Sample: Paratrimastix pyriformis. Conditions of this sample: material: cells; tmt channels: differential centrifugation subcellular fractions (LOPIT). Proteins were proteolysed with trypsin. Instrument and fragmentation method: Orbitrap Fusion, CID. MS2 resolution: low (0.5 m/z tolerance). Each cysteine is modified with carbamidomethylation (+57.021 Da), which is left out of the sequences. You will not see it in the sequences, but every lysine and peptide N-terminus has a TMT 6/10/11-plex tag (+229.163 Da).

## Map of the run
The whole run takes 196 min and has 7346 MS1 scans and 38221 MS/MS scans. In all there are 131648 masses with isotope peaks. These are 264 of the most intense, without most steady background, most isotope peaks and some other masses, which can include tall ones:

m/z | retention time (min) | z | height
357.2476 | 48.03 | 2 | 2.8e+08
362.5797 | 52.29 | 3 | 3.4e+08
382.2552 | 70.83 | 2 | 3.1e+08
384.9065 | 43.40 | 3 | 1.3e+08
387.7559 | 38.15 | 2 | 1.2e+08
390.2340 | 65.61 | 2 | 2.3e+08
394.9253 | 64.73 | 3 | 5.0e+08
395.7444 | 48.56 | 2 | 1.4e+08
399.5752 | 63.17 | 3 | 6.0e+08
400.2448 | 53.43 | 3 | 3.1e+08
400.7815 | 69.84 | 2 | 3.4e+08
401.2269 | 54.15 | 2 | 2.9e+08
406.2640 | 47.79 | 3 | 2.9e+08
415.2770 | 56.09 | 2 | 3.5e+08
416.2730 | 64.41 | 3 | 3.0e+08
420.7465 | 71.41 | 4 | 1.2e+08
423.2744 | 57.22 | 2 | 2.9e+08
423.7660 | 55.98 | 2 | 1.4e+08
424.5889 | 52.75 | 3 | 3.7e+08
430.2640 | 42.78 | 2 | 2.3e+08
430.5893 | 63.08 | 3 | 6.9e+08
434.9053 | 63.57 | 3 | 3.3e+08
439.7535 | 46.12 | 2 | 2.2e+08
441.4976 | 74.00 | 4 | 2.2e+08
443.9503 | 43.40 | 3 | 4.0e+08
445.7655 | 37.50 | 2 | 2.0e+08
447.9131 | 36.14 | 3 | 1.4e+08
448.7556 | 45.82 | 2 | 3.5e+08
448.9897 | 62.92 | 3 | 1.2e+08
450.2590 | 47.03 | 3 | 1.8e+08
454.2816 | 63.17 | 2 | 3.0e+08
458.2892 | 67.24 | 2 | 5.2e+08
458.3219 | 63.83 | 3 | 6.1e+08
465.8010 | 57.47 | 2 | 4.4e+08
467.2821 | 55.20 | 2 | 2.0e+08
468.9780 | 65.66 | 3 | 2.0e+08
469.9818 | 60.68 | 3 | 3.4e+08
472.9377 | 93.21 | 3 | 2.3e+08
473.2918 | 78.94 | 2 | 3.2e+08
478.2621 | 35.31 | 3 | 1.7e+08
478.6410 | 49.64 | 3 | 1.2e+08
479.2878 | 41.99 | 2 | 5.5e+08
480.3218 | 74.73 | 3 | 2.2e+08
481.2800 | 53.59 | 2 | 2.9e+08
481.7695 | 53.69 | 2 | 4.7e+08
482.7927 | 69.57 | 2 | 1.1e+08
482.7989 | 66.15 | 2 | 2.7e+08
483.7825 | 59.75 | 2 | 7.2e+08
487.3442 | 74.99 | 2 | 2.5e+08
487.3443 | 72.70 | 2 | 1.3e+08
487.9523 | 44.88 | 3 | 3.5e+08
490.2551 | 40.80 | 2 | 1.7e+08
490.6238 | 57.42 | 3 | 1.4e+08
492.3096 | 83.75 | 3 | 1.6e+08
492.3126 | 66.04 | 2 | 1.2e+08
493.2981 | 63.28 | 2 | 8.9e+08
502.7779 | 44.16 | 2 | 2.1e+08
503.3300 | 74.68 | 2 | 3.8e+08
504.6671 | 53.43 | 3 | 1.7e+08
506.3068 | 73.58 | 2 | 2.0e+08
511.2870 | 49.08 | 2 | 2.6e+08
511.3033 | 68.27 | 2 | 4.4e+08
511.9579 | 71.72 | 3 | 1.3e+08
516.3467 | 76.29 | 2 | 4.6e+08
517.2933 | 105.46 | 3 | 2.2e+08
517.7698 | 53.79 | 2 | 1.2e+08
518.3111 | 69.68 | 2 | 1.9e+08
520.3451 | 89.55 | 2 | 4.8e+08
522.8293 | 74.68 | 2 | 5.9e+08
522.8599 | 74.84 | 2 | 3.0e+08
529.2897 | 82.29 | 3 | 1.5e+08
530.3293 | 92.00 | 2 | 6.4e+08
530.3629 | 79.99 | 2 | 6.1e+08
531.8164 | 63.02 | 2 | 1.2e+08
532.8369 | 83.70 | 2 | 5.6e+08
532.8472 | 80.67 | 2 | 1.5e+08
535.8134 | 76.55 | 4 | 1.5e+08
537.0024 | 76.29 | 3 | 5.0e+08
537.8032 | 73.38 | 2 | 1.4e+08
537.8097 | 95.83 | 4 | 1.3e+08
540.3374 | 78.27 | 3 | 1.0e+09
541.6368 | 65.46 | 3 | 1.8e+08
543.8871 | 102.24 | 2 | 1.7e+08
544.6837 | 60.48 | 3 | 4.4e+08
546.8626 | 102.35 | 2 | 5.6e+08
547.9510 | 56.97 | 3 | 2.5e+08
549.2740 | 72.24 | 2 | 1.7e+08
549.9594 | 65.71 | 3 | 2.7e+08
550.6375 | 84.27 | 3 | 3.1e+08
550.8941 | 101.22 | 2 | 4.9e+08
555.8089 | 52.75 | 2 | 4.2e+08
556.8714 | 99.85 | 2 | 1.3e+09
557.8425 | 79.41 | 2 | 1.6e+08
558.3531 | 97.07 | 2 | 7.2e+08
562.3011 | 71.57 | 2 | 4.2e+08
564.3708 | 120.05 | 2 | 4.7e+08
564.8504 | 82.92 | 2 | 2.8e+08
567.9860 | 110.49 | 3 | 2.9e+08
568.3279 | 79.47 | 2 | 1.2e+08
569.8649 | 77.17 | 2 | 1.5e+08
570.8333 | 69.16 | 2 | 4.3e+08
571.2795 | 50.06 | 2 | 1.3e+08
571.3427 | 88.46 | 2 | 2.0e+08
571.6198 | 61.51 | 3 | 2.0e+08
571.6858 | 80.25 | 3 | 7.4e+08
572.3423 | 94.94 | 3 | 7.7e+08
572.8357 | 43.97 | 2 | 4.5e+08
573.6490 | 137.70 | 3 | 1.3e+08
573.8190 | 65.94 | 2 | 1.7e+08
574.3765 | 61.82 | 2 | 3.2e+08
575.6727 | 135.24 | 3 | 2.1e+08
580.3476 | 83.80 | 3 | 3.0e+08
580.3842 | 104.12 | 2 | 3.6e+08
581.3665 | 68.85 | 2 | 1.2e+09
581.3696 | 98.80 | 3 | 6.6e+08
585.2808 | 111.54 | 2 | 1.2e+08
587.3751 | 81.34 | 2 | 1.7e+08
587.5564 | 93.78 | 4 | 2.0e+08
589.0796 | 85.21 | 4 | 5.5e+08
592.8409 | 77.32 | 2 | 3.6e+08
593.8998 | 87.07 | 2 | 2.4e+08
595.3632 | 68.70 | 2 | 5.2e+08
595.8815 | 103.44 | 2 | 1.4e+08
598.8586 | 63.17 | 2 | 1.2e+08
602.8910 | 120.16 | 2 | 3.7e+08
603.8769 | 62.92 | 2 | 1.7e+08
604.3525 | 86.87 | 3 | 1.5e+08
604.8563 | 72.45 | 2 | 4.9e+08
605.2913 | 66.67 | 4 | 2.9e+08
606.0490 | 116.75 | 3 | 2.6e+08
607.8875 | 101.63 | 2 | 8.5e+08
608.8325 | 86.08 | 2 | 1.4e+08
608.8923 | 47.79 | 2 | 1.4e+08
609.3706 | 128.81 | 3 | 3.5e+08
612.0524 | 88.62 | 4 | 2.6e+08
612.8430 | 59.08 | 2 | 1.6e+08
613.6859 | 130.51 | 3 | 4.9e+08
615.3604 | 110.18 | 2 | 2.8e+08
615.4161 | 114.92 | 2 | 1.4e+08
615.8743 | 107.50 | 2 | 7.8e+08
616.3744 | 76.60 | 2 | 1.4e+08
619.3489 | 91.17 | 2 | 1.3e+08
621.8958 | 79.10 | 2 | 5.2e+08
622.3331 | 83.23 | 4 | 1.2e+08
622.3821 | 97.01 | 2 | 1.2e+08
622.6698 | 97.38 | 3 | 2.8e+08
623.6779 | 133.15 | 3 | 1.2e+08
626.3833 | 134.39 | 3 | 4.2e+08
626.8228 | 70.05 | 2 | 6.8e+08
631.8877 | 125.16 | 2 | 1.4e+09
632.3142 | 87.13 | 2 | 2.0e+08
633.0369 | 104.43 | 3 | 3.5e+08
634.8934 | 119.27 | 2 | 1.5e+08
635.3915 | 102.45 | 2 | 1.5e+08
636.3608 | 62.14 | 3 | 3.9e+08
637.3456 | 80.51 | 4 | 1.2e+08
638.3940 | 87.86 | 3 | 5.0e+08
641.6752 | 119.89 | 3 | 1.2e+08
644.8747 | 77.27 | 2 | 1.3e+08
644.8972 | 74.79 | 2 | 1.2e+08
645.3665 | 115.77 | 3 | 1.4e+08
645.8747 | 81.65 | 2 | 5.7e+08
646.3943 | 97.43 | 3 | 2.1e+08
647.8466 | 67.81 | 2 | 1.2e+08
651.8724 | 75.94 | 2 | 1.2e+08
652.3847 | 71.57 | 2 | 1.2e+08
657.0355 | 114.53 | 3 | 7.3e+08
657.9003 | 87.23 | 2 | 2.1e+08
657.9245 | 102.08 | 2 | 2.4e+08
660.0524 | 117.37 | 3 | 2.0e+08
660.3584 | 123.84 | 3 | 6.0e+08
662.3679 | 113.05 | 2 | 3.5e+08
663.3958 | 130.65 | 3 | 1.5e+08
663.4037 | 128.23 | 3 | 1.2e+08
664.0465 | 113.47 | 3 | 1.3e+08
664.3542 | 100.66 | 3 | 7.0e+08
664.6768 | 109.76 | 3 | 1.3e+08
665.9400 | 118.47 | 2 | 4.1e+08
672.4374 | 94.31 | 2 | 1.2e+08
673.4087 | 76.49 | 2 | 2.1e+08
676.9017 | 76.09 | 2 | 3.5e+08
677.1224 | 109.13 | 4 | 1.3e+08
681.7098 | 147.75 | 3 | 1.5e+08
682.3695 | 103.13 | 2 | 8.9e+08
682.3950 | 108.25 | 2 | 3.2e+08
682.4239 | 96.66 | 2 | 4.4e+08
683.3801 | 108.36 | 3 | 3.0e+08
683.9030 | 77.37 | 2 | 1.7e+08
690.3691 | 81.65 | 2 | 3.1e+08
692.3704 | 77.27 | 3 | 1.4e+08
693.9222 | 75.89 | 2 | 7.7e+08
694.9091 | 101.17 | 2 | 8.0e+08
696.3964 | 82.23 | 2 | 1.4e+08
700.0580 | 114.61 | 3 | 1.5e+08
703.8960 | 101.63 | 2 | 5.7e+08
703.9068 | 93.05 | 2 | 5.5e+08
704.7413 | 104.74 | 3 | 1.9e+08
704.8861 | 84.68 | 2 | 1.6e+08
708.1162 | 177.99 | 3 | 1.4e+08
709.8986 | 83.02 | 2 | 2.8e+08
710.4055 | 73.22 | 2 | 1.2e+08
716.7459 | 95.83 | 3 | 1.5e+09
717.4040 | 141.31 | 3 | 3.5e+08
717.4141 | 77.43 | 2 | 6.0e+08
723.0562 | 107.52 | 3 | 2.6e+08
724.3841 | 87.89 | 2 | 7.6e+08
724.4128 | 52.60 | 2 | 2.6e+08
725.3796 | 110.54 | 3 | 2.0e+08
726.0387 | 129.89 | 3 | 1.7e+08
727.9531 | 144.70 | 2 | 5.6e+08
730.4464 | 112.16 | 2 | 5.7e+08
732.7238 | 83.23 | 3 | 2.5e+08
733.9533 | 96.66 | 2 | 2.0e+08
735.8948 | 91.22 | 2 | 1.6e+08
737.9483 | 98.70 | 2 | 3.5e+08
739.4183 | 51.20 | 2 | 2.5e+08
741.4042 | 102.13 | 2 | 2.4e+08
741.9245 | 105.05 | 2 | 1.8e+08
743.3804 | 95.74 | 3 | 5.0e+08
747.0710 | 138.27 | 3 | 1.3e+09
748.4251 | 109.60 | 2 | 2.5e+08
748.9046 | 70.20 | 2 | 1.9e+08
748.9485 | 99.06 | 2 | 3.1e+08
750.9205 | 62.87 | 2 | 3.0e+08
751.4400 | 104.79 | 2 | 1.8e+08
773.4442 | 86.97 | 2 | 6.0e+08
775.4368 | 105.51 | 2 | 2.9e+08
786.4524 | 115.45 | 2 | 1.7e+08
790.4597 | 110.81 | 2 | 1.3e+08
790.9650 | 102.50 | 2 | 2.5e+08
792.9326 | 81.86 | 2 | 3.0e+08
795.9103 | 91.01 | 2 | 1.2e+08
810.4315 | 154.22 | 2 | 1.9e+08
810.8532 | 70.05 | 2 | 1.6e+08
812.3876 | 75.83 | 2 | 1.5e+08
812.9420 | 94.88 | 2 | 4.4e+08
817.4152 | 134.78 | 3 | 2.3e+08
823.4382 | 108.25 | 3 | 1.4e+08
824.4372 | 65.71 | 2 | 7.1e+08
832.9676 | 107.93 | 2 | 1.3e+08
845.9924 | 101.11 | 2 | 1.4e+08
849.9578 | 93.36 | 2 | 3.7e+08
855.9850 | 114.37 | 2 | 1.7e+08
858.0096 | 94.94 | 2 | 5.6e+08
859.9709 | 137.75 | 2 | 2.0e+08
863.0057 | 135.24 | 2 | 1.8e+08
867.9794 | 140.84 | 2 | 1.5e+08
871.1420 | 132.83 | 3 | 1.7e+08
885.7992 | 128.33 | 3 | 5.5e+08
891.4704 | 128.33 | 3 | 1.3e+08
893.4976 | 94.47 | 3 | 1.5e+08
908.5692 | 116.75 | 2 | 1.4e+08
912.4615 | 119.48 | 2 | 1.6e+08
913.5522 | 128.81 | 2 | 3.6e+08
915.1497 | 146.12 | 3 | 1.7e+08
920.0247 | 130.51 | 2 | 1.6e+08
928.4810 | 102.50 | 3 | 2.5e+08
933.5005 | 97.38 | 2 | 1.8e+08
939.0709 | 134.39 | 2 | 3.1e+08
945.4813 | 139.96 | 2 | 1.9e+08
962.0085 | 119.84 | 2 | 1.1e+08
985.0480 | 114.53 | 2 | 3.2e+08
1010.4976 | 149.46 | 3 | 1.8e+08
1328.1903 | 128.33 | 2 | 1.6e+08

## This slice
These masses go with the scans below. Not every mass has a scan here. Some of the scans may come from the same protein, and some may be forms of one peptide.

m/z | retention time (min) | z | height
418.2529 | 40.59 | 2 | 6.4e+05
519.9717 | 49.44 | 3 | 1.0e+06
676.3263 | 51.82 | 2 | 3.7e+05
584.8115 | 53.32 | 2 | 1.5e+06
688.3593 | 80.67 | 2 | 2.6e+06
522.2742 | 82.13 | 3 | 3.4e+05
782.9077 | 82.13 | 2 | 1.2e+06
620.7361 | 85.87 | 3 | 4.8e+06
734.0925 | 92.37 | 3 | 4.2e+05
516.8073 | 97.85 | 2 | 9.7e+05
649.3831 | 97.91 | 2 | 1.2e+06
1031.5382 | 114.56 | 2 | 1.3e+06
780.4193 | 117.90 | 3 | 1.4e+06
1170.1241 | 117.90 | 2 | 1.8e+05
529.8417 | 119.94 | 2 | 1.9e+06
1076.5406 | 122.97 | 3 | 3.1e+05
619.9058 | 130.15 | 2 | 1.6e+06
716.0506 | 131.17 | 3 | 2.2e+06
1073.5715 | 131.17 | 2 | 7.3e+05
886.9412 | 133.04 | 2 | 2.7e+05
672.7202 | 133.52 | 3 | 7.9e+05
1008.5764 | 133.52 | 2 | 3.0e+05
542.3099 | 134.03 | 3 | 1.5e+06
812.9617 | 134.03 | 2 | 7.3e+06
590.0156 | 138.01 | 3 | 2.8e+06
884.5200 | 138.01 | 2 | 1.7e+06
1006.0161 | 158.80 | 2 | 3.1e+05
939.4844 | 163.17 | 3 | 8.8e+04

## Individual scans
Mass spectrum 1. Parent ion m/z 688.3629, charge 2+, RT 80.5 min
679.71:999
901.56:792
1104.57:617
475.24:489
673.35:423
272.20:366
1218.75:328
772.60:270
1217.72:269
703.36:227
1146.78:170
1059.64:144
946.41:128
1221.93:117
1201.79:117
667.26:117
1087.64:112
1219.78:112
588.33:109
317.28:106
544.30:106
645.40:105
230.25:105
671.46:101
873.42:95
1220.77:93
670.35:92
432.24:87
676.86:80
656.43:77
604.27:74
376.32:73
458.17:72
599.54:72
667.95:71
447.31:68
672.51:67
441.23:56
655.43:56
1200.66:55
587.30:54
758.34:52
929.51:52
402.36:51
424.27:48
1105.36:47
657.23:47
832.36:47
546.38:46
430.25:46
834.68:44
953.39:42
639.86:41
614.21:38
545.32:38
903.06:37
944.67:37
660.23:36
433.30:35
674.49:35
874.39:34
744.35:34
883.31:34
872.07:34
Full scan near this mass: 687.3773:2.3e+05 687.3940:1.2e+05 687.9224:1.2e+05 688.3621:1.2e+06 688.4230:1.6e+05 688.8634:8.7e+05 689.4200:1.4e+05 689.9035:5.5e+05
Ranked matches:
* SLNEVEWNR 0.99
Source protein: Cation channel family protein (PAPYR_841, A0ABQ8UZM6)
Peak identities:
  272.20 y2-NH3
  317.28 b1
  402.36 a2
  430.25 b2
  475.24 y3
  544.30 b3
  545.32 b3 13C
  587.30 y4-NH3
  604.27 y4
  645.40 a4
  655.43 b4-H2O
  656.43 b4-NH3
  673.35 b4
  674.49 b4 13C
  679.71 prec-H2O^2+
  703.36 y5
  772.60 b5
  832.36 y6
  901.56 b6
  929.51 y7-NH3
  946.41 y7
  1059.64 y8
  1087.64 b7
  1201.79 b8

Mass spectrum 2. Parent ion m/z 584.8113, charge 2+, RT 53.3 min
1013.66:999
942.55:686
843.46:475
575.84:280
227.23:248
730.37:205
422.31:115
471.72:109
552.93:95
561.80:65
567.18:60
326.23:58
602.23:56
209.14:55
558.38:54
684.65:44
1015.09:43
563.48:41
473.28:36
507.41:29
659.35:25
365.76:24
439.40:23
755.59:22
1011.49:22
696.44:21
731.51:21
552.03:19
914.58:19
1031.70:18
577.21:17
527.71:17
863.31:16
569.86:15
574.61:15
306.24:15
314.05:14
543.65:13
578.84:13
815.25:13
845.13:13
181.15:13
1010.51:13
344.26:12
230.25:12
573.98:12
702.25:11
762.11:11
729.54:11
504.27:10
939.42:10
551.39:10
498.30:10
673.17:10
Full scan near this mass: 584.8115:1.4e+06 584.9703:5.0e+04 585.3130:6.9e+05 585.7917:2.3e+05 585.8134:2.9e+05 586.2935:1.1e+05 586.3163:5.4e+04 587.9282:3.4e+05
Ranked matches:
* NEEGALVAH 0.99
Source protein: Translocon-associated protein subunit beta (PAPYR_460, A0ABQ8UXJ0)
Peak identities:
  209.14 y2-H2O
  227.23 y2
  326.23 y3
  439.40 y4
  473.28 b2
  575.84 prec-H2O^2+
  602.23 b3
  659.35 b4
  696.44 y7
  730.37 b5
  731.51 b5 13C
  843.46 b6
  942.55 b7
  1013.66 b8

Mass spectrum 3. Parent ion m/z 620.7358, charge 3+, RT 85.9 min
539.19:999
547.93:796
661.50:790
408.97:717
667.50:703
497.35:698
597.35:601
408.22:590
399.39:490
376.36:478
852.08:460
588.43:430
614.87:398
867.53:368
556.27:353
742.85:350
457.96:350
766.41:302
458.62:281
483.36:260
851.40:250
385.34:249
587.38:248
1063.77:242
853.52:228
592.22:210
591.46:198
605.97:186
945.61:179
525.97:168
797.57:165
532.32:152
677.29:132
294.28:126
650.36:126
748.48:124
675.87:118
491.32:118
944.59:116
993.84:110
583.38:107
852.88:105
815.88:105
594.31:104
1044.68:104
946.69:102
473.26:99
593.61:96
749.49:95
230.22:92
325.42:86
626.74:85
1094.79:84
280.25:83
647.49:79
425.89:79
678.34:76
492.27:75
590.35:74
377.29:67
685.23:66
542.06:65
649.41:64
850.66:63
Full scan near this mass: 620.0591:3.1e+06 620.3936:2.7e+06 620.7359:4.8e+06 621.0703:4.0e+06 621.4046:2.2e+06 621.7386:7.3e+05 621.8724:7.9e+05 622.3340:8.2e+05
Ranked matches:
* KPLPVTVQYK 0.99
Source protein: Translocon-associated protein subunit beta (PAPYR_460, A0ABQ8UXJ0)
Peak identities:
  294.28 b1^2+
  376.36 y1
  377.29 y1 13C
  399.39 b3^2+
  497.35 b5^2+
  532.32 y7^2+
  539.19 y2
  547.93 b6^2+
  587.38 b1
  597.35 b7^2+
  614.87 prec-H2O^3+
  649.41 y3-H2O
  650.36 y3-NH3
  661.50 b8^2+
  667.50 y3
  742.85 b9^2+
  748.48 y4-H2O
  766.41 y4
  797.57 b3
  867.53 y5
  993.84 b5
  1063.77 y7
  1094.79 b6

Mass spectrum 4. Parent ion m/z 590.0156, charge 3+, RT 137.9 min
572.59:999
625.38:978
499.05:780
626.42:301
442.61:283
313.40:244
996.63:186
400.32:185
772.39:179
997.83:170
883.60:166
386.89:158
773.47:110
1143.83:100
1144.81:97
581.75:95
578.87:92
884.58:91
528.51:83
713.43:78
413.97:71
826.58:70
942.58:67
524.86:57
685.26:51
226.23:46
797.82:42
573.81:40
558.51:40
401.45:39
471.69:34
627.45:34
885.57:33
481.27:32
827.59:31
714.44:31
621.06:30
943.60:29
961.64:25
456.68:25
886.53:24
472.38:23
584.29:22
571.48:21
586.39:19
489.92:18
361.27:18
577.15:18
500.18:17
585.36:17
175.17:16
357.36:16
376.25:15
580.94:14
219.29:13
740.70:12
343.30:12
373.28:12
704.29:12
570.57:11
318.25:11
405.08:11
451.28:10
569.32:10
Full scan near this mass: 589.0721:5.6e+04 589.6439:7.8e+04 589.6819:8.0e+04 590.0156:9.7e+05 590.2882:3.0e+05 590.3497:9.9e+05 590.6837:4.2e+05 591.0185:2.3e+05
Ranked matches:
* LLEQIGLFPQPQR 0.99
Source protein: Uncharacterized protein (PAPYR_2102, A0ABQ8UQS8)
Peak identities:
  313.40 y5^2+
  343.30 b1
  386.89 y6^2+
  400.32 y3
  401.45 y3 13C
  442.61 b6^2+
  471.69 y8^2+
  499.05 b7^2+
  528.51 y9^2+
  572.59 b8^2+
  621.06 b9^2+
  625.38 y5
  626.42 y5 13C
  772.39 y6
  773.47 y6 13C
  826.58 b5
  827.59 b5 13C
  883.60 b6
  884.58 b6 13C
  942.58 y8
  943.60 y8 13C
  996.63 b7
  1143.83 b8

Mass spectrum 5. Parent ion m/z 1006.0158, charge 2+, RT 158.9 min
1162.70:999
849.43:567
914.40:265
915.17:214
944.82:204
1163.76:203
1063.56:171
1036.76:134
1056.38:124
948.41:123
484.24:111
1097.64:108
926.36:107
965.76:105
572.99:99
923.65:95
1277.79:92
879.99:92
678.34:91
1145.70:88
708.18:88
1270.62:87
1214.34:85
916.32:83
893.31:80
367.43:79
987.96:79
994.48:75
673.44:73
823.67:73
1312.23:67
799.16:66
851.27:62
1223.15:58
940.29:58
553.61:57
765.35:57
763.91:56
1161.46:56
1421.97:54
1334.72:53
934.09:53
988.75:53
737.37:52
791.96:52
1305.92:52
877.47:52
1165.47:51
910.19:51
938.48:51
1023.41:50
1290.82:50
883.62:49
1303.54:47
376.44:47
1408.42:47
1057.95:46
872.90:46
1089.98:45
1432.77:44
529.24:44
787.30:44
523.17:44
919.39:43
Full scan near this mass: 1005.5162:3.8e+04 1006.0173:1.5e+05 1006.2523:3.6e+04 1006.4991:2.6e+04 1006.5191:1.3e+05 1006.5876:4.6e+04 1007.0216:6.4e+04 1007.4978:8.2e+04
Ranked matches:
* VDVYNGADVPATDVSIF 0.60
Source protein: Translocon-associated protein subunit beta (PAPYR_460, A0ABQ8UXJ0), if the peptide is right
Peak identities:
  678.34 a4
  849.43 y8
  877.47 b6
  948.41 b7 or y9
  1063.56 y10 or b8
  1145.70 b9-NH3
  1162.70 b9
  1163.76 b9 13C

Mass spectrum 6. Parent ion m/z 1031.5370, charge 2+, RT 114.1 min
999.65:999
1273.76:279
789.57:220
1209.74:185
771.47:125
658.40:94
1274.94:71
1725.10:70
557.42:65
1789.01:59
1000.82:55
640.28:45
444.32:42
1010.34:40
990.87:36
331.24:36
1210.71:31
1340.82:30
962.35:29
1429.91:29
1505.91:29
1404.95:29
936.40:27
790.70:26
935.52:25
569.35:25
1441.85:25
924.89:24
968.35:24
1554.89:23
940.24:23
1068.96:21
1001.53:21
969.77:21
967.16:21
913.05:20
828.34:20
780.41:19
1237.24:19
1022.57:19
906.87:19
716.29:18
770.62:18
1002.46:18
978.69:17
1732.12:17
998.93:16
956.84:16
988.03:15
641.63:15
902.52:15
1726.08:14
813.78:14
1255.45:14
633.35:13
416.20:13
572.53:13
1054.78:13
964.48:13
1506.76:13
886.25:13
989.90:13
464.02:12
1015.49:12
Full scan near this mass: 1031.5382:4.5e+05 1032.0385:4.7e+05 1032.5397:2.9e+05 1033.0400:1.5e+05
Ranked matches:
* TIITMPPGQNFPM(+15.99)DVR 0.99
Source protein: Translocon-associated protein subunit beta (PAPYR_460, A0ABQ8UXJ0)
Peak identities:
  331.24 b1
  444.32 b2
  557.42 b3
  633.35 y5
  658.40 b4
  771.47 b5-H2O
  789.57 b5
  790.70 b5 13C
  1273.76 y11
  1274.94 y11 13C
  1429.91 b11
  1505.91 y13
  1506.76 y13 13C
  1789.01 b14

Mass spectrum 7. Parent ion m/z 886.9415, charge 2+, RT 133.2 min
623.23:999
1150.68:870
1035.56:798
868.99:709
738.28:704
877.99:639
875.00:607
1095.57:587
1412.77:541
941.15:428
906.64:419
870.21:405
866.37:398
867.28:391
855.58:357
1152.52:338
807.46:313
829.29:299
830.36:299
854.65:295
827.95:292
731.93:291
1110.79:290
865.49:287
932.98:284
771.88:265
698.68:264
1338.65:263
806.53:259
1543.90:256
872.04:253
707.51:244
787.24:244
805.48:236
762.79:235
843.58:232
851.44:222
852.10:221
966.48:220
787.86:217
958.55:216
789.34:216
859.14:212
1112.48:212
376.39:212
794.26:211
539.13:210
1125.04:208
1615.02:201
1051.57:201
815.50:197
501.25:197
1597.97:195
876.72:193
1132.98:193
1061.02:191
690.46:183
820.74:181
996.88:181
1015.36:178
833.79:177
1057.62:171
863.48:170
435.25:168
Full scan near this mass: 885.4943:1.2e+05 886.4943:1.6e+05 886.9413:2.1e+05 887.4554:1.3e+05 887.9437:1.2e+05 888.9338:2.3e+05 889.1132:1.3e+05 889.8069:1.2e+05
Ranked matches:
* MFDDEVGSVEIFR 0.99
Source protein: Cation channel family protein (PAPYR_841, A0ABQ8UZM6)
Peak identities:
  435.25 y3
  623.23 b3
  738.28 b4
  807.46 y7
  877.99 prec-H2O^2+
  906.64 y8
  966.48 b6
  1035.56 y9
  1150.68 y10
  1338.65 b10
  1412.77 y12

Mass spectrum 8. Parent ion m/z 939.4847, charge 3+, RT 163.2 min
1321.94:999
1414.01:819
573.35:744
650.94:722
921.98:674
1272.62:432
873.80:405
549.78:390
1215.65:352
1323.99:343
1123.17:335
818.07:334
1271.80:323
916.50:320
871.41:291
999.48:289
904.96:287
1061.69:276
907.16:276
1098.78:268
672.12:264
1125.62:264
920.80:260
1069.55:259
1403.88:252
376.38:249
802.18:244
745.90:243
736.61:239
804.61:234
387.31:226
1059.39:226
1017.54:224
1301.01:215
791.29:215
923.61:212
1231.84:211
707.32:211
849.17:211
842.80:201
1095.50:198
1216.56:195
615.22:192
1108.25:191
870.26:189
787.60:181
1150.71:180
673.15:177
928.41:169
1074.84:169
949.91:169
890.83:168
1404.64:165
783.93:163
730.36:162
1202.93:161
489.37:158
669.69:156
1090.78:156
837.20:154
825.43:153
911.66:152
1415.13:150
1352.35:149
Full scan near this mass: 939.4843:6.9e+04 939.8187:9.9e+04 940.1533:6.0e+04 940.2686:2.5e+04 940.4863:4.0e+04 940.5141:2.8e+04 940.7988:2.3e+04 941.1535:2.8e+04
Ranked matches:
* LVEGQNEVMAIGDDSLEDVWLVR 0.99
Source protein: Cation channel family protein (PAPYR_841, A0ABQ8UZM6)
Peak identities:
  387.31 y3
  573.35 y4
  650.94 b10^2+
  707.32 b11^2+
  787.60 y6
  916.50 y7
  999.48 b7
  1095.50 y19^2+
  1215.65 b20^2+
  1231.84 y10
  1272.62 b21^2+
  1321.94 b22^2+
  1403.88 y12
  1414.01 b11
  1415.13 b11 13C

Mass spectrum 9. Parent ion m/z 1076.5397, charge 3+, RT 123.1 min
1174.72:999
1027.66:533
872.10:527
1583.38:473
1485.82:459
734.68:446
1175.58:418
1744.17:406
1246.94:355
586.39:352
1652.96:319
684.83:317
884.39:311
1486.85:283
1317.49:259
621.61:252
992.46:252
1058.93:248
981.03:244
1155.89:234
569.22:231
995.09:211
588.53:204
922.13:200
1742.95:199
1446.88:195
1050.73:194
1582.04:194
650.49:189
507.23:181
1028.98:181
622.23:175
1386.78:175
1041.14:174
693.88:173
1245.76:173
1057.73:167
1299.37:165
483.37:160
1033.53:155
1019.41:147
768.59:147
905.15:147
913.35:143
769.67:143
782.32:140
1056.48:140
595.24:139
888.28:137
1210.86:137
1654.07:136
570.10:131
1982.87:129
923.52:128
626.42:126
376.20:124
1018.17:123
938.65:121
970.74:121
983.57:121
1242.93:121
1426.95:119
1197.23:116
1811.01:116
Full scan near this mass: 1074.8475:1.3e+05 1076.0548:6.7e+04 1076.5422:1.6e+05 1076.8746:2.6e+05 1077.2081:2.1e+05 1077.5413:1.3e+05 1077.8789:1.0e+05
Ranked matches:
* EGDPATATGAAAGSVPAEEAAPQLQLSFADR 0.90
Source protein: Cation channel family protein (PAPYR_841, A0ABQ8UZM6)
Peak identities:
  586.39 b11^2+
  595.24 y5
  734.68 b15-H2O^2+
  872.10 y16^2+
  992.46 b20^2+
  1027.66 b21^2+
  1028.98 y20^2+
  1174.72 y10
  1175.58 y10 13C
  1242.93 b12
  1245.76 y11
  1317.49 b26^2+
  1386.78 b14
  1485.82 b15
  1486.85 b15 13C
  1742.95 y16
  1982.87 b20

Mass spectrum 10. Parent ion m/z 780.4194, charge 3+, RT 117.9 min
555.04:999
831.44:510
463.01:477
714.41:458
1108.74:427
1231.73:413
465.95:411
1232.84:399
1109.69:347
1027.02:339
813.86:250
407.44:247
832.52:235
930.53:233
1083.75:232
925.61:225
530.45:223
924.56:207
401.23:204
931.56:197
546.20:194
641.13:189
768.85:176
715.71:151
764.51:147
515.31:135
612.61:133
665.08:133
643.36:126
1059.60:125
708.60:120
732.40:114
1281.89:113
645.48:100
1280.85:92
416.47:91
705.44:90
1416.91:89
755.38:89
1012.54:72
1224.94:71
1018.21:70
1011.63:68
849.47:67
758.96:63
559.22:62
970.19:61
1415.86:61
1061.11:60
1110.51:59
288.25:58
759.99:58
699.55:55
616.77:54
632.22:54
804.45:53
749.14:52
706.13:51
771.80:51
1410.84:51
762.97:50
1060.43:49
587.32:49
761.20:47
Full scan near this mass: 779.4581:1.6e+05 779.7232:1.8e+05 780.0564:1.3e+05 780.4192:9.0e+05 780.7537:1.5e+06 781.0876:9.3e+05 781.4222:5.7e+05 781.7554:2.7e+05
Ranked matches:
* TGADASVVEGDPSPIAQNLLR 0.99
Source protein: Cation channel family protein (PAPYR_841, A0ABQ8UZM6)
Peak identities:
  288.25 y2
  401.23 y3
  416.47 b7^2+
  463.01 y8^2+
  465.95 b8^2+
  515.31 y4
  530.45 b9^2+
  555.04 y10^2+
  612.61 y11^2+
  616.77 b11^2+
  641.13 y12^2+
  643.36 y5
  645.48 b5
  665.08 b12^2+
  699.55 b13-H2O^2+
  705.44 y13^2+
  708.60 b13^2+
  714.41 y6
  732.40 b6
  755.38 y14^2+
  813.86 b15^2+
  831.44 b7
  832.52 b7 13C
  924.56 y8
  930.53 b8
  970.19 b18^2+
  1011.63 y9
  1027.02 b19^2+
  1059.60 b9
  1060.43 b9 13C
  1108.74 y10
  1109.69 y10 13C
  1231.73 b11
  1232.84 b11 13C
  1415.86 b13

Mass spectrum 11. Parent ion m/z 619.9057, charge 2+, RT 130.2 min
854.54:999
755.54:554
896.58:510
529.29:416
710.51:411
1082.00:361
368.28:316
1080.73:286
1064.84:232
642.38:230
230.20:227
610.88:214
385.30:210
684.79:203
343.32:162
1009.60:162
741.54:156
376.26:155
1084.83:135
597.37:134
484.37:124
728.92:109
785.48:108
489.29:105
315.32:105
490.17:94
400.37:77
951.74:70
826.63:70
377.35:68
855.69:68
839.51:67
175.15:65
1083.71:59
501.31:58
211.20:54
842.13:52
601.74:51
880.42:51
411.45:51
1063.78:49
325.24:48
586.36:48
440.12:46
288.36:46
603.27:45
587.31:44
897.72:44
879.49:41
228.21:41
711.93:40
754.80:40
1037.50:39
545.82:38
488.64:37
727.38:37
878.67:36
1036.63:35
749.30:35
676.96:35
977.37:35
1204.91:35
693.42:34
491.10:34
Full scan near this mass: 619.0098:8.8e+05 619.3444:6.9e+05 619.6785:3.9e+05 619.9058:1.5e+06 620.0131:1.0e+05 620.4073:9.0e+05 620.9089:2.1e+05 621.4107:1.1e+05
Ranked matches:
* LGELLVPLR 0.99
Source protein: Cation channel family protein (PAPYR_841, A0ABQ8UZM6)
Peak identities:
  175.15 y1
  288.36 y2
  315.32 a1
  343.32 b1
  368.28 y3-NH3
  385.30 y3
  400.37 b2
  484.37 y4
  501.31 a3
  529.29 b3
  597.37 y5
  610.88 prec-H2O^2+
  642.38 b4
  693.42 y6-NH3
  710.51 y6
  755.54 b5
  826.63 a6
  839.51 y7
  854.54 b6
  855.69 b6 13C
  878.67 y8-H2O
  879.49 y8-NH3
  896.58 y8
  897.72 y8 13C
  951.74 b7
  1064.84 b8

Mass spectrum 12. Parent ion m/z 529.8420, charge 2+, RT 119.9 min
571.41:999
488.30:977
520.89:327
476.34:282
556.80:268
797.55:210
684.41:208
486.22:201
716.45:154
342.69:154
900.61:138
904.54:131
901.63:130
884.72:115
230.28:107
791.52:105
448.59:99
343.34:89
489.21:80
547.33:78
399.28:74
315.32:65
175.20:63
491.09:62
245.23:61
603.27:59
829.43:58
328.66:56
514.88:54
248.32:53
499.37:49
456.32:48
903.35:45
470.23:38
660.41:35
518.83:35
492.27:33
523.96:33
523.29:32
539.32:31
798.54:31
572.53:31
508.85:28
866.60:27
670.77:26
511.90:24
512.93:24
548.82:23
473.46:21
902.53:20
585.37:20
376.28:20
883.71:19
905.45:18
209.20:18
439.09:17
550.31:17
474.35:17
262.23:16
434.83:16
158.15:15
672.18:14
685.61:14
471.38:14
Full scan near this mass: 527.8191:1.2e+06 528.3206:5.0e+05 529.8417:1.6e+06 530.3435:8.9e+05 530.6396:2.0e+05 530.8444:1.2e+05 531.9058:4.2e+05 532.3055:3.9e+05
Ranked matches:
* ILDLISR 0.95
Source protein: Cation channel family protein (PAPYR_841, A0ABQ8UZM6)
Peak identities:
  175.20 y1
  262.23 y2
  315.32 a1
  343.34 b1
  456.32 b2
  488.30 y4
  489.21 y4 13C
  520.89 prec-H2O^2+
  571.41 b3
  572.53 b3 13C
  585.37 y5-H2O
  603.27 y5
  684.41 b4
  716.45 y6
  797.55 b5
  798.54 b5 13C
  866.60 b6-H2O
  884.72 b6

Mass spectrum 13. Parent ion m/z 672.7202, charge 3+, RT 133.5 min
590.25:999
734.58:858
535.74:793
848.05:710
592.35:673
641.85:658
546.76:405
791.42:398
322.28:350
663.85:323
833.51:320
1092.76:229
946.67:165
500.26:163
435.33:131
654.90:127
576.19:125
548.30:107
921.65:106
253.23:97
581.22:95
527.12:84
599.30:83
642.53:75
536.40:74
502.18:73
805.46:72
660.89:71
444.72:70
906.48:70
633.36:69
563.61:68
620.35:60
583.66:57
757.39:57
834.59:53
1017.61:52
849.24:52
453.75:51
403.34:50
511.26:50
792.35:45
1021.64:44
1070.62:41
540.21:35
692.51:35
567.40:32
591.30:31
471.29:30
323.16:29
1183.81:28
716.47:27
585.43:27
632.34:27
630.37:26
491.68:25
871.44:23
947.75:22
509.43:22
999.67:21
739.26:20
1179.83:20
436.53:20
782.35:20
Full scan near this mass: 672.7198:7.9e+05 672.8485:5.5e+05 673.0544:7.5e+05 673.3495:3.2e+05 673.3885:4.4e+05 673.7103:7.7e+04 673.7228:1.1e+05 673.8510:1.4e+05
Ranked matches:
* QIQSANQALVGELLFR 0.99
Source protein: Cation channel family protein (PAPYR_841, A0ABQ8UZM6)
Peak identities:
  322.28 y2
  435.33 y3
  436.53 y3 13C
  471.29 b2
  500.26 y9-H2O^2+ or b7^2+
  509.43 y9^2+
  527.12 b8-H2O^2+
  535.74 b8^2+
  548.30 y4
  581.22 b3-H2O
  592.35 b9^2+
  599.30 b3
  630.37 y11^2+
  641.85 b10^2+
  716.47 y6-H2O
  734.58 y6
  757.39 b5
  791.42 b13^2+
  833.51 y7
  834.59 y7 13C
  848.05 b14^2+
  871.44 b6
  921.65 b15^2+
  946.67 y8
  947.75 y8 13C
  1017.61 y9
  1070.62 b8
  1183.81 b9

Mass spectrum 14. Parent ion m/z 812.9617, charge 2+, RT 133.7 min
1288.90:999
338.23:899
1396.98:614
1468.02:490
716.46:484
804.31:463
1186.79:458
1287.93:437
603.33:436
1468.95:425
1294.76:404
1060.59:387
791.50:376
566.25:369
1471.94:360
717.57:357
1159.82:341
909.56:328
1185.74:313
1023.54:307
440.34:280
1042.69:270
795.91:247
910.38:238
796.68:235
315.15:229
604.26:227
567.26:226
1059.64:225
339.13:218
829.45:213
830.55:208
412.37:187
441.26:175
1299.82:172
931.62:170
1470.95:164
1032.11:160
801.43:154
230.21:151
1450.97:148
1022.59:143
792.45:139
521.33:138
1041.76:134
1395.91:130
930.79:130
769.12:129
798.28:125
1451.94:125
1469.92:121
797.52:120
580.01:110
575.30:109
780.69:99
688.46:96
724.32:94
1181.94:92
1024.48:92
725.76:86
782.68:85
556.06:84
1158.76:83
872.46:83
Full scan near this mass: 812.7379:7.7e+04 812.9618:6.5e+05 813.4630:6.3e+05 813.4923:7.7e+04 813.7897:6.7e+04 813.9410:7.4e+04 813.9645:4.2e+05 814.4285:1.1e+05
Ranked matches:
* PIYILTEVEYR 0.99
Source protein: Translocon-associated protein subunit beta (PAPYR_460, A0ABQ8UXJ0)
Peak identities:
  338.23 y2
  412.37 a2
  440.34 b2
  566.25 y4
  575.30 a3
  603.33 b3
  604.26 b3 13C
  688.46 a4
  716.46 b4
  804.31 prec-H2O^2+
  829.45 b5
  909.56 y7
  910.38 y7 13C
  930.79 b6
  1022.59 y8
  1041.76 b7-H2O
  1059.64 b7
  1158.76 b8
  1185.74 y9
  1287.93 b9
  1450.97 b10
  1451.94 b10 13C

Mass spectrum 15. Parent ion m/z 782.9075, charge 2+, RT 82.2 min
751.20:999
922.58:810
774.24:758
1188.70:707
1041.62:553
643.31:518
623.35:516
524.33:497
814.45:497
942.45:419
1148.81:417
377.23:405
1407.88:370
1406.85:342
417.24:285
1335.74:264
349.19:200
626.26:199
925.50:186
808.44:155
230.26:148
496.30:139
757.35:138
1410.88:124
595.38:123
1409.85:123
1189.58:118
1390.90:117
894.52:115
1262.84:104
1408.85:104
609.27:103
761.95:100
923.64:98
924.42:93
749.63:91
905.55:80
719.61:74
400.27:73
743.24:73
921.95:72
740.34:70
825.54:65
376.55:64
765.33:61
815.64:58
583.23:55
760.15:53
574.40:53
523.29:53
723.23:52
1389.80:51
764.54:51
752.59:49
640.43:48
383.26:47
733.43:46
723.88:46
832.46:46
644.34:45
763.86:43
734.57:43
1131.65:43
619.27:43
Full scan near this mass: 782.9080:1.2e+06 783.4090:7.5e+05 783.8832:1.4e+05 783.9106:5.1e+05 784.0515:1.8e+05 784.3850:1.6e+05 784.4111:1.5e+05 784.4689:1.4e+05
Ranked matches:
* FFVQGNPENQR 0.99
Source protein: Cation channel family protein (PAPYR_841, A0ABQ8UZM6)
Peak identities:
  349.19 a1
  377.23 b1
  400.27 y3-NH3
  417.24 y3
  496.30 a2
  524.33 b2
  595.38 a3
  623.35 b3
  626.26 y5-NH3
  643.31 y5
  644.34 y5 13C
  733.43 b4-H2O
  740.34 y6-NH3
  757.35 y6
  774.24 prec-H2O^2+
  808.44 b5
  814.45 y7
  815.64 y7 13C
  894.52 a6
  905.55 b6-NH3
  922.58 b6
  923.64 b6 13C
  925.50 y8-NH3
  942.45 y8
  1041.62 y9
  1131.65 b8-NH3
  1188.70 y10
  1189.58 y10 13C
  1262.84 b9
  1390.90 b10

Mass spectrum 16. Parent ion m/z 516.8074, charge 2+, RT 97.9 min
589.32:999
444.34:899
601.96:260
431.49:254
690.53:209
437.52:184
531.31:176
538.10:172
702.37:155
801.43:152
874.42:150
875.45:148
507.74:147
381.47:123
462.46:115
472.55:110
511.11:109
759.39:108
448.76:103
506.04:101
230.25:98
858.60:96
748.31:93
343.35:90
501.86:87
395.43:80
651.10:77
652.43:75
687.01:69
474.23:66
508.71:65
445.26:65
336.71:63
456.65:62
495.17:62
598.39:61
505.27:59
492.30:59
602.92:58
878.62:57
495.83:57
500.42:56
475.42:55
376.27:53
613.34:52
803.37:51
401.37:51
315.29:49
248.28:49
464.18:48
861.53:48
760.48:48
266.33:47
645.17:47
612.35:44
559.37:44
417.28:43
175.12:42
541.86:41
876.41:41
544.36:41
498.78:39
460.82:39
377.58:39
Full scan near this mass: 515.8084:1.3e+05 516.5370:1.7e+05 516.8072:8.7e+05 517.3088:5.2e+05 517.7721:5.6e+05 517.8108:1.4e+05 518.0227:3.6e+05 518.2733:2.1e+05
Ranked matches:
* IMDIVGR 0.60
* IMDLVGR 0.40
Mass alone cannot separate the I and L versions.
Source protein: Cation channel family protein (PAPYR_841, A0ABQ8UZM6)
Peak identities under the best match:
  175.12 y1
  315.29 a1
  343.35 b1
  444.34 y4
  445.26 y4 13C
  474.23 b2
  507.74 prec-H2O^2+
  559.37 y5
  589.32 b3
  690.53 y6
  702.37 b4
  801.43 b5
  858.60 b6

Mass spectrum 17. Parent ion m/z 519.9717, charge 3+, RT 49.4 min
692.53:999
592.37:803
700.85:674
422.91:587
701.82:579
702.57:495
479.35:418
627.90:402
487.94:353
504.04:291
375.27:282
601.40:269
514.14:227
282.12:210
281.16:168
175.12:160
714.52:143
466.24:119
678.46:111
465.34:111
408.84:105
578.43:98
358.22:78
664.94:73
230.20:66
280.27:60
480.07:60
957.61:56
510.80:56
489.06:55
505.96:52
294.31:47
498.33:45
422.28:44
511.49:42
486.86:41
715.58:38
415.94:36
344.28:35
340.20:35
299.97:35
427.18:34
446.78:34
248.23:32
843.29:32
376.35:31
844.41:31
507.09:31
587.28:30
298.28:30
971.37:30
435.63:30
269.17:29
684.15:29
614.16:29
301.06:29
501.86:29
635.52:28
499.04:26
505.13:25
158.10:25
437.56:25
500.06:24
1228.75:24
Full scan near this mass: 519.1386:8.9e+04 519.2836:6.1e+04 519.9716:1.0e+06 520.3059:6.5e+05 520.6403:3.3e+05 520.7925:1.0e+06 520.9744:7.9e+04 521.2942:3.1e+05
Ranked matches:
* KQELPEAER 0.99
Source protein: PH domain-containing protein (PAPYR_3037, A0ABQ8UTV2)
Peak identities:
  175.12 y1
  294.31 b1^2+
  375.27 y3
  376.35 y3 13C
  422.28 y7^2+
  479.35 b4^2+
  504.04 y4
  505.13 y4 13C
  514.14 prec-H2O^3+
  592.37 b6^2+
  601.40 y5
  627.90 b7^2+
  692.53 b8^2+
  714.52 y6
  957.61 b4

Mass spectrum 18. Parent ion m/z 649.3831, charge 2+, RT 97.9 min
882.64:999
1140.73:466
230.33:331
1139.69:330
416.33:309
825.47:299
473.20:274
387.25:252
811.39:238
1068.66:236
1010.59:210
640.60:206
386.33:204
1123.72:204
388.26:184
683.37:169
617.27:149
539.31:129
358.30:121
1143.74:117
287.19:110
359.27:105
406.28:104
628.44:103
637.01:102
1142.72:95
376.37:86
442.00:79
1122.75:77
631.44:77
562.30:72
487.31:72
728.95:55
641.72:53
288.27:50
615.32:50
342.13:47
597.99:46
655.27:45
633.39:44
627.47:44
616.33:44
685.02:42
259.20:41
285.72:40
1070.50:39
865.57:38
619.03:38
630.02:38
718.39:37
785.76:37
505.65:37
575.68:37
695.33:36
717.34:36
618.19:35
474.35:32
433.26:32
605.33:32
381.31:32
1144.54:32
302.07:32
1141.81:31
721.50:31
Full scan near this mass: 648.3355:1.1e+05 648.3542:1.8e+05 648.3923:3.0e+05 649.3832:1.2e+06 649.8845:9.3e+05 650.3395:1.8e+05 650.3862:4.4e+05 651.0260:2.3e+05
Ranked matches:
* WGPIQAQLR 0.99
Source protein: Cation channel family protein (PAPYR_841, A0ABQ8UZM6)
Peak identities:
  416.33 y3 or b1
  473.20 b2
  474.35 b2 13C
  487.31 y4
  615.32 y5
  640.60 prec-H2O^2+
  683.37 b4
  811.39 b5
  825.47 y7
  882.64 y8
  1010.59 b7
  1123.72 b8

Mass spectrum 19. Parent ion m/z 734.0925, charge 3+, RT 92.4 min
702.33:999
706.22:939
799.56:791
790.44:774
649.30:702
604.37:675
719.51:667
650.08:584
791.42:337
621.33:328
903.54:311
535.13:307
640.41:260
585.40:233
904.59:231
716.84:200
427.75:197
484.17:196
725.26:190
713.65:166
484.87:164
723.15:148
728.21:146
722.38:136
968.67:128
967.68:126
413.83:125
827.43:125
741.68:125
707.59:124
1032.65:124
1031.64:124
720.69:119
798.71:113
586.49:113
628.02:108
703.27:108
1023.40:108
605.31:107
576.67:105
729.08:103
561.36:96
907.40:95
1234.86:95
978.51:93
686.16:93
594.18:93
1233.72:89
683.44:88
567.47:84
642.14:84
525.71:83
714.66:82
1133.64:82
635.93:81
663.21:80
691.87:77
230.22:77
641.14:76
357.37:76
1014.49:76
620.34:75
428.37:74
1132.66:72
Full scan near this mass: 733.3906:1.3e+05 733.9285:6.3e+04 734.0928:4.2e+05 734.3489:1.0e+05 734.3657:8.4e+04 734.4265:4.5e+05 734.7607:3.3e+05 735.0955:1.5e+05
Ranked matches:
* RQQVLLTTQLADGTLSAR 0.99
Source protein: PH domain-containing protein (PAPYR_3037, A0ABQ8UTV2)
Peak identities:
  427.75 b5^2+
  428.37 y4-H2O
  535.13 b7^2+
  585.40 b8^2+
  604.37 y6
  605.31 y6 13C
  640.41 b9-H2O^2+
  649.30 b9^2+
  702.33 y7-NH3
  703.27 y7-NH3 13C
  706.22 b10^2+
  719.51 y7
  720.69 y7 13C
  728.21 prec-H2O^3+
  741.68 b11^2+ or b4
  790.44 y8
  791.42 y8 13C
  827.43 b13^2+
  903.54 y9
  904.59 y9 13C
  967.68 b6
  978.51 b16^2+
  1014.49 y10-NH3
  1031.64 y10
  1132.66 y11
  1233.72 y12

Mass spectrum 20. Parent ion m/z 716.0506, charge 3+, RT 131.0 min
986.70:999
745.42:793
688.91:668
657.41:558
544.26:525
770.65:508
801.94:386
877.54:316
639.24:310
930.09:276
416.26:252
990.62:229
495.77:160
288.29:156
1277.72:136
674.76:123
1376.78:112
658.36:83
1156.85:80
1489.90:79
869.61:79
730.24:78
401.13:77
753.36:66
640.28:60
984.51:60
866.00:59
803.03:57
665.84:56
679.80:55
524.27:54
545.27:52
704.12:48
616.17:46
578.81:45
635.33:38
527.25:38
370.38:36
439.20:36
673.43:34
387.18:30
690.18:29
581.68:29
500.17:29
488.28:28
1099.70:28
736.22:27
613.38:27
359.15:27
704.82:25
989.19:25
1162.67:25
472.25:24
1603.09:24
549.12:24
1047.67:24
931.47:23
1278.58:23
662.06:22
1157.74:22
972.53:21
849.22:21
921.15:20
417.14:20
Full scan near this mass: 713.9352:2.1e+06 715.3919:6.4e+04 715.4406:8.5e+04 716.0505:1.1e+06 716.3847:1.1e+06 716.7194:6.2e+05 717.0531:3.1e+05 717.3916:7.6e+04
Ranked matches:
* QEQGGFLGDDVILQQIR as its M+1 isotope 0.85
Source protein: Aminomethyltransferase (PAPYR_11848, A0ABQ8U2Y0)
Peak identities:
  288.29 y2
  416.26 y3
  417.14 y3 13C
  495.77 b7^2+
  544.26 y4
  545.27 y4 13C
  578.81 y10^2+
  635.33 y11^2+
  639.24 b10^2+
  657.41 y5
  658.36 y5 13C
  770.65 y6
  869.61 y7
  972.53 b7-NH3
  984.51 y8
  1099.70 y9

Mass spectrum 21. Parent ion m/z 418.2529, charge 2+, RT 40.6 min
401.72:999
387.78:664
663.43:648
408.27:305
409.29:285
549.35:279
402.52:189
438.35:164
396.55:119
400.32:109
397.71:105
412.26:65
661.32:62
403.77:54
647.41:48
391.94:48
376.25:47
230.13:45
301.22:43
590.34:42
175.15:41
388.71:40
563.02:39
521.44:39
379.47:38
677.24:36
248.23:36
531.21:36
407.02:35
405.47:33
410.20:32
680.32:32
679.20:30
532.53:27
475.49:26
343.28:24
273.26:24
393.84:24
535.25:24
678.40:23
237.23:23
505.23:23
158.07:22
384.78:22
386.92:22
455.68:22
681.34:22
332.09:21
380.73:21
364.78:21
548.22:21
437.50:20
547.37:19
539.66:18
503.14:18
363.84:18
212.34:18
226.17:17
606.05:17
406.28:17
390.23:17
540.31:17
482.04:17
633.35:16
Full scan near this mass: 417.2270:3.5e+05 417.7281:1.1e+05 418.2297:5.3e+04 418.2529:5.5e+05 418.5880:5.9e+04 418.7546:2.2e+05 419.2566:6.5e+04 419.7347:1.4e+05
Ranked matches: no reliable match

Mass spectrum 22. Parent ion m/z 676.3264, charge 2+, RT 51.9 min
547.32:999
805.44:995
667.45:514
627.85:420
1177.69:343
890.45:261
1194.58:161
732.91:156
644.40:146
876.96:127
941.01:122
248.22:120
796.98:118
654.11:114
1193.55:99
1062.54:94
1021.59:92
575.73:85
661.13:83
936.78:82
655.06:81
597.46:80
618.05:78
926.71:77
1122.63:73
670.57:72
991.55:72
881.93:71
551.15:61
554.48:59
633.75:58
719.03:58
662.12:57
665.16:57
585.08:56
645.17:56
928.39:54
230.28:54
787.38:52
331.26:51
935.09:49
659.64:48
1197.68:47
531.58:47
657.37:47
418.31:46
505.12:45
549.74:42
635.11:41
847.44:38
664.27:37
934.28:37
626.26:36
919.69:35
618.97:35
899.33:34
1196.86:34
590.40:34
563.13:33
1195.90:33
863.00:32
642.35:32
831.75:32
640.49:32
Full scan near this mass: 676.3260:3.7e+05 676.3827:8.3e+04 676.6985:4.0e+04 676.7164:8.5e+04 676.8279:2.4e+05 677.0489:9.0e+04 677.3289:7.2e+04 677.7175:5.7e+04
Ranked matches:
* TSSANDWADR 0.99
Source protein: Cation channel family protein (PAPYR_841, A0ABQ8UZM6)
Peak identities:
  331.26 b1
  418.31 b2
  547.32 y4
  644.40 y5-H2O
  667.45 prec-H2O^2+
  787.38 b6-H2O
  805.44 b6
  847.44 y7
  991.55 b7
  1021.59 y9
  1062.54 b8
  1177.69 b9

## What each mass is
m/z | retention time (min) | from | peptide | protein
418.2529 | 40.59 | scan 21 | unknown | -
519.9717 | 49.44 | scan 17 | KQELPEAER | PH domain-containing protein (A0ABQ8UTV2)
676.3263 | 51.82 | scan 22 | TSSANDWADR | Cation channel family protein (A0ABQ8UZM6)
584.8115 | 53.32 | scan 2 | NEEGALVAH | Translocon-associated protein subunit beta (A0ABQ8UXJ0)
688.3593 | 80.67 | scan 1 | SLNEVEWNR | Cation channel family protein (A0ABQ8UZM6)
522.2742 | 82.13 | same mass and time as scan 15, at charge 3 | FFVQGNPENQR | Cation channel family protein (A0ABQ8UZM6)
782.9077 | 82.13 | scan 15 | FFVQGNPENQR | Cation channel family protein (A0ABQ8UZM6)
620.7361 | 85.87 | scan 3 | KPLPVTVQYK | Translocon-associated protein subunit beta (A0ABQ8UXJ0)
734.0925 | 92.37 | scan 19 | RQQVLLTTQLADGTLSAR | PH domain-containing protein (A0ABQ8UTV2)
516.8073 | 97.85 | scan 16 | IMDIVGR (I or L uncertain) | Cation channel family protein (A0ABQ8UZM6)
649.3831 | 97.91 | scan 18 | WGPIQAQLR | Cation channel family protein (A0ABQ8UZM6)
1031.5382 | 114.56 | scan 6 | TIITMPPGQNFPM(+15.99)DVR | Translocon-associated protein subunit beta (A0ABQ8UXJ0)
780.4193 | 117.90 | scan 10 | TGADASVVEGDPSPIAQNLLR | Cation channel family protein (A0ABQ8UZM6)
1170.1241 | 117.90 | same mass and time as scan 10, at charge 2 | TGADASVVEGDPSPIAQNLLR | Cation channel family protein (A0ABQ8UZM6)
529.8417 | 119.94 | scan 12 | ILDLISR | Cation channel family protein (A0ABQ8UZM6)
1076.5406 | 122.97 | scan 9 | EGDPATATGAAAGSVPAEEAAPQLQLSFADR | Cation channel family protein (A0ABQ8UZM6)
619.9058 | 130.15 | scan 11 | LGELLVPLR | Cation channel family protein (A0ABQ8UZM6)
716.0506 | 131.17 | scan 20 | QEQGGFLGDDVILQQIR as its M+1 isotope | Aminomethyltransferase (A0ABQ8U2Y0)
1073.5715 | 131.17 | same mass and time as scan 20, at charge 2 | QEQGGFLGDDVILQQIR as its M+1 isotope | Aminomethyltransferase (A0ABQ8U2Y0)
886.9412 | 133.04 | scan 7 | MFDDEVGSVEIFR | Cation channel family protein (A0ABQ8UZM6)
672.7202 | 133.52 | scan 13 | QIQSANQALVGELLFR | Cation channel family protein (A0ABQ8UZM6)
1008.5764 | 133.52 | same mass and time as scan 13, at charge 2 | QIQSANQALVGELLFR | Cation channel family protein (A0ABQ8UZM6)
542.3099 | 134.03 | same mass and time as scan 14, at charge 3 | PIYILTEVEYR | Translocon-associated protein subunit beta (A0ABQ8UXJ0)
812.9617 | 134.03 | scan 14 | PIYILTEVEYR | Translocon-associated protein subunit beta (A0ABQ8UXJ0)
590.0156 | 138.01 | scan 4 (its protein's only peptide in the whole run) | LLEQIGLFPQPQR | Uncharacterized protein (A0ABQ8UQS8) (rests on one peptide)
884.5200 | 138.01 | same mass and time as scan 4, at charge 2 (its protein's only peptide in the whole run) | LLEQIGLFPQPQR | Uncharacterized protein (A0ABQ8UQS8) (rests on one peptide)
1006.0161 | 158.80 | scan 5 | VDVYNGADVPATDVSIF (uncertain) | Translocon-associated protein subunit beta (A0ABQ8UXJ0), if the peptide is right
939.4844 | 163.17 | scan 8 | LVEGQNEVMAIGDDSLEDVWLVR | Cation channel family protein (A0ABQ8UZM6)

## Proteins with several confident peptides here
- Scans 1, 7, 8, 9, 10, 11, 12, 13, 15, 16, 18 and 22: 12 peptides of Cation channel family protein (PAPYR_841, A0ABQ8UZM6). These scans cover residues 262-292, 410-432, 458-467, 764-779, 941-947, 1049-1057, 1260-1266, 1275-1295, 1328-1338, 1525-1533, 2230-2238 and 2268-2280 of its 2857 residues.
- Scans 2, 3, 6 and 14: 4 peptides of Translocon-associated protein subunit beta (PAPYR_460, A0ABQ8UXJ0). These scans cover residues 40-55, 88-96, 121-130 and 155-165 of its 206 residues. Scan 5 may belong here too.
- Scans 17 and 19: 2 peptides of PH domain-containing protein (PAPYR_3037, A0ABQ8UTV2). These scans cover residues 348-365 and 498-506 of its 1601 residues.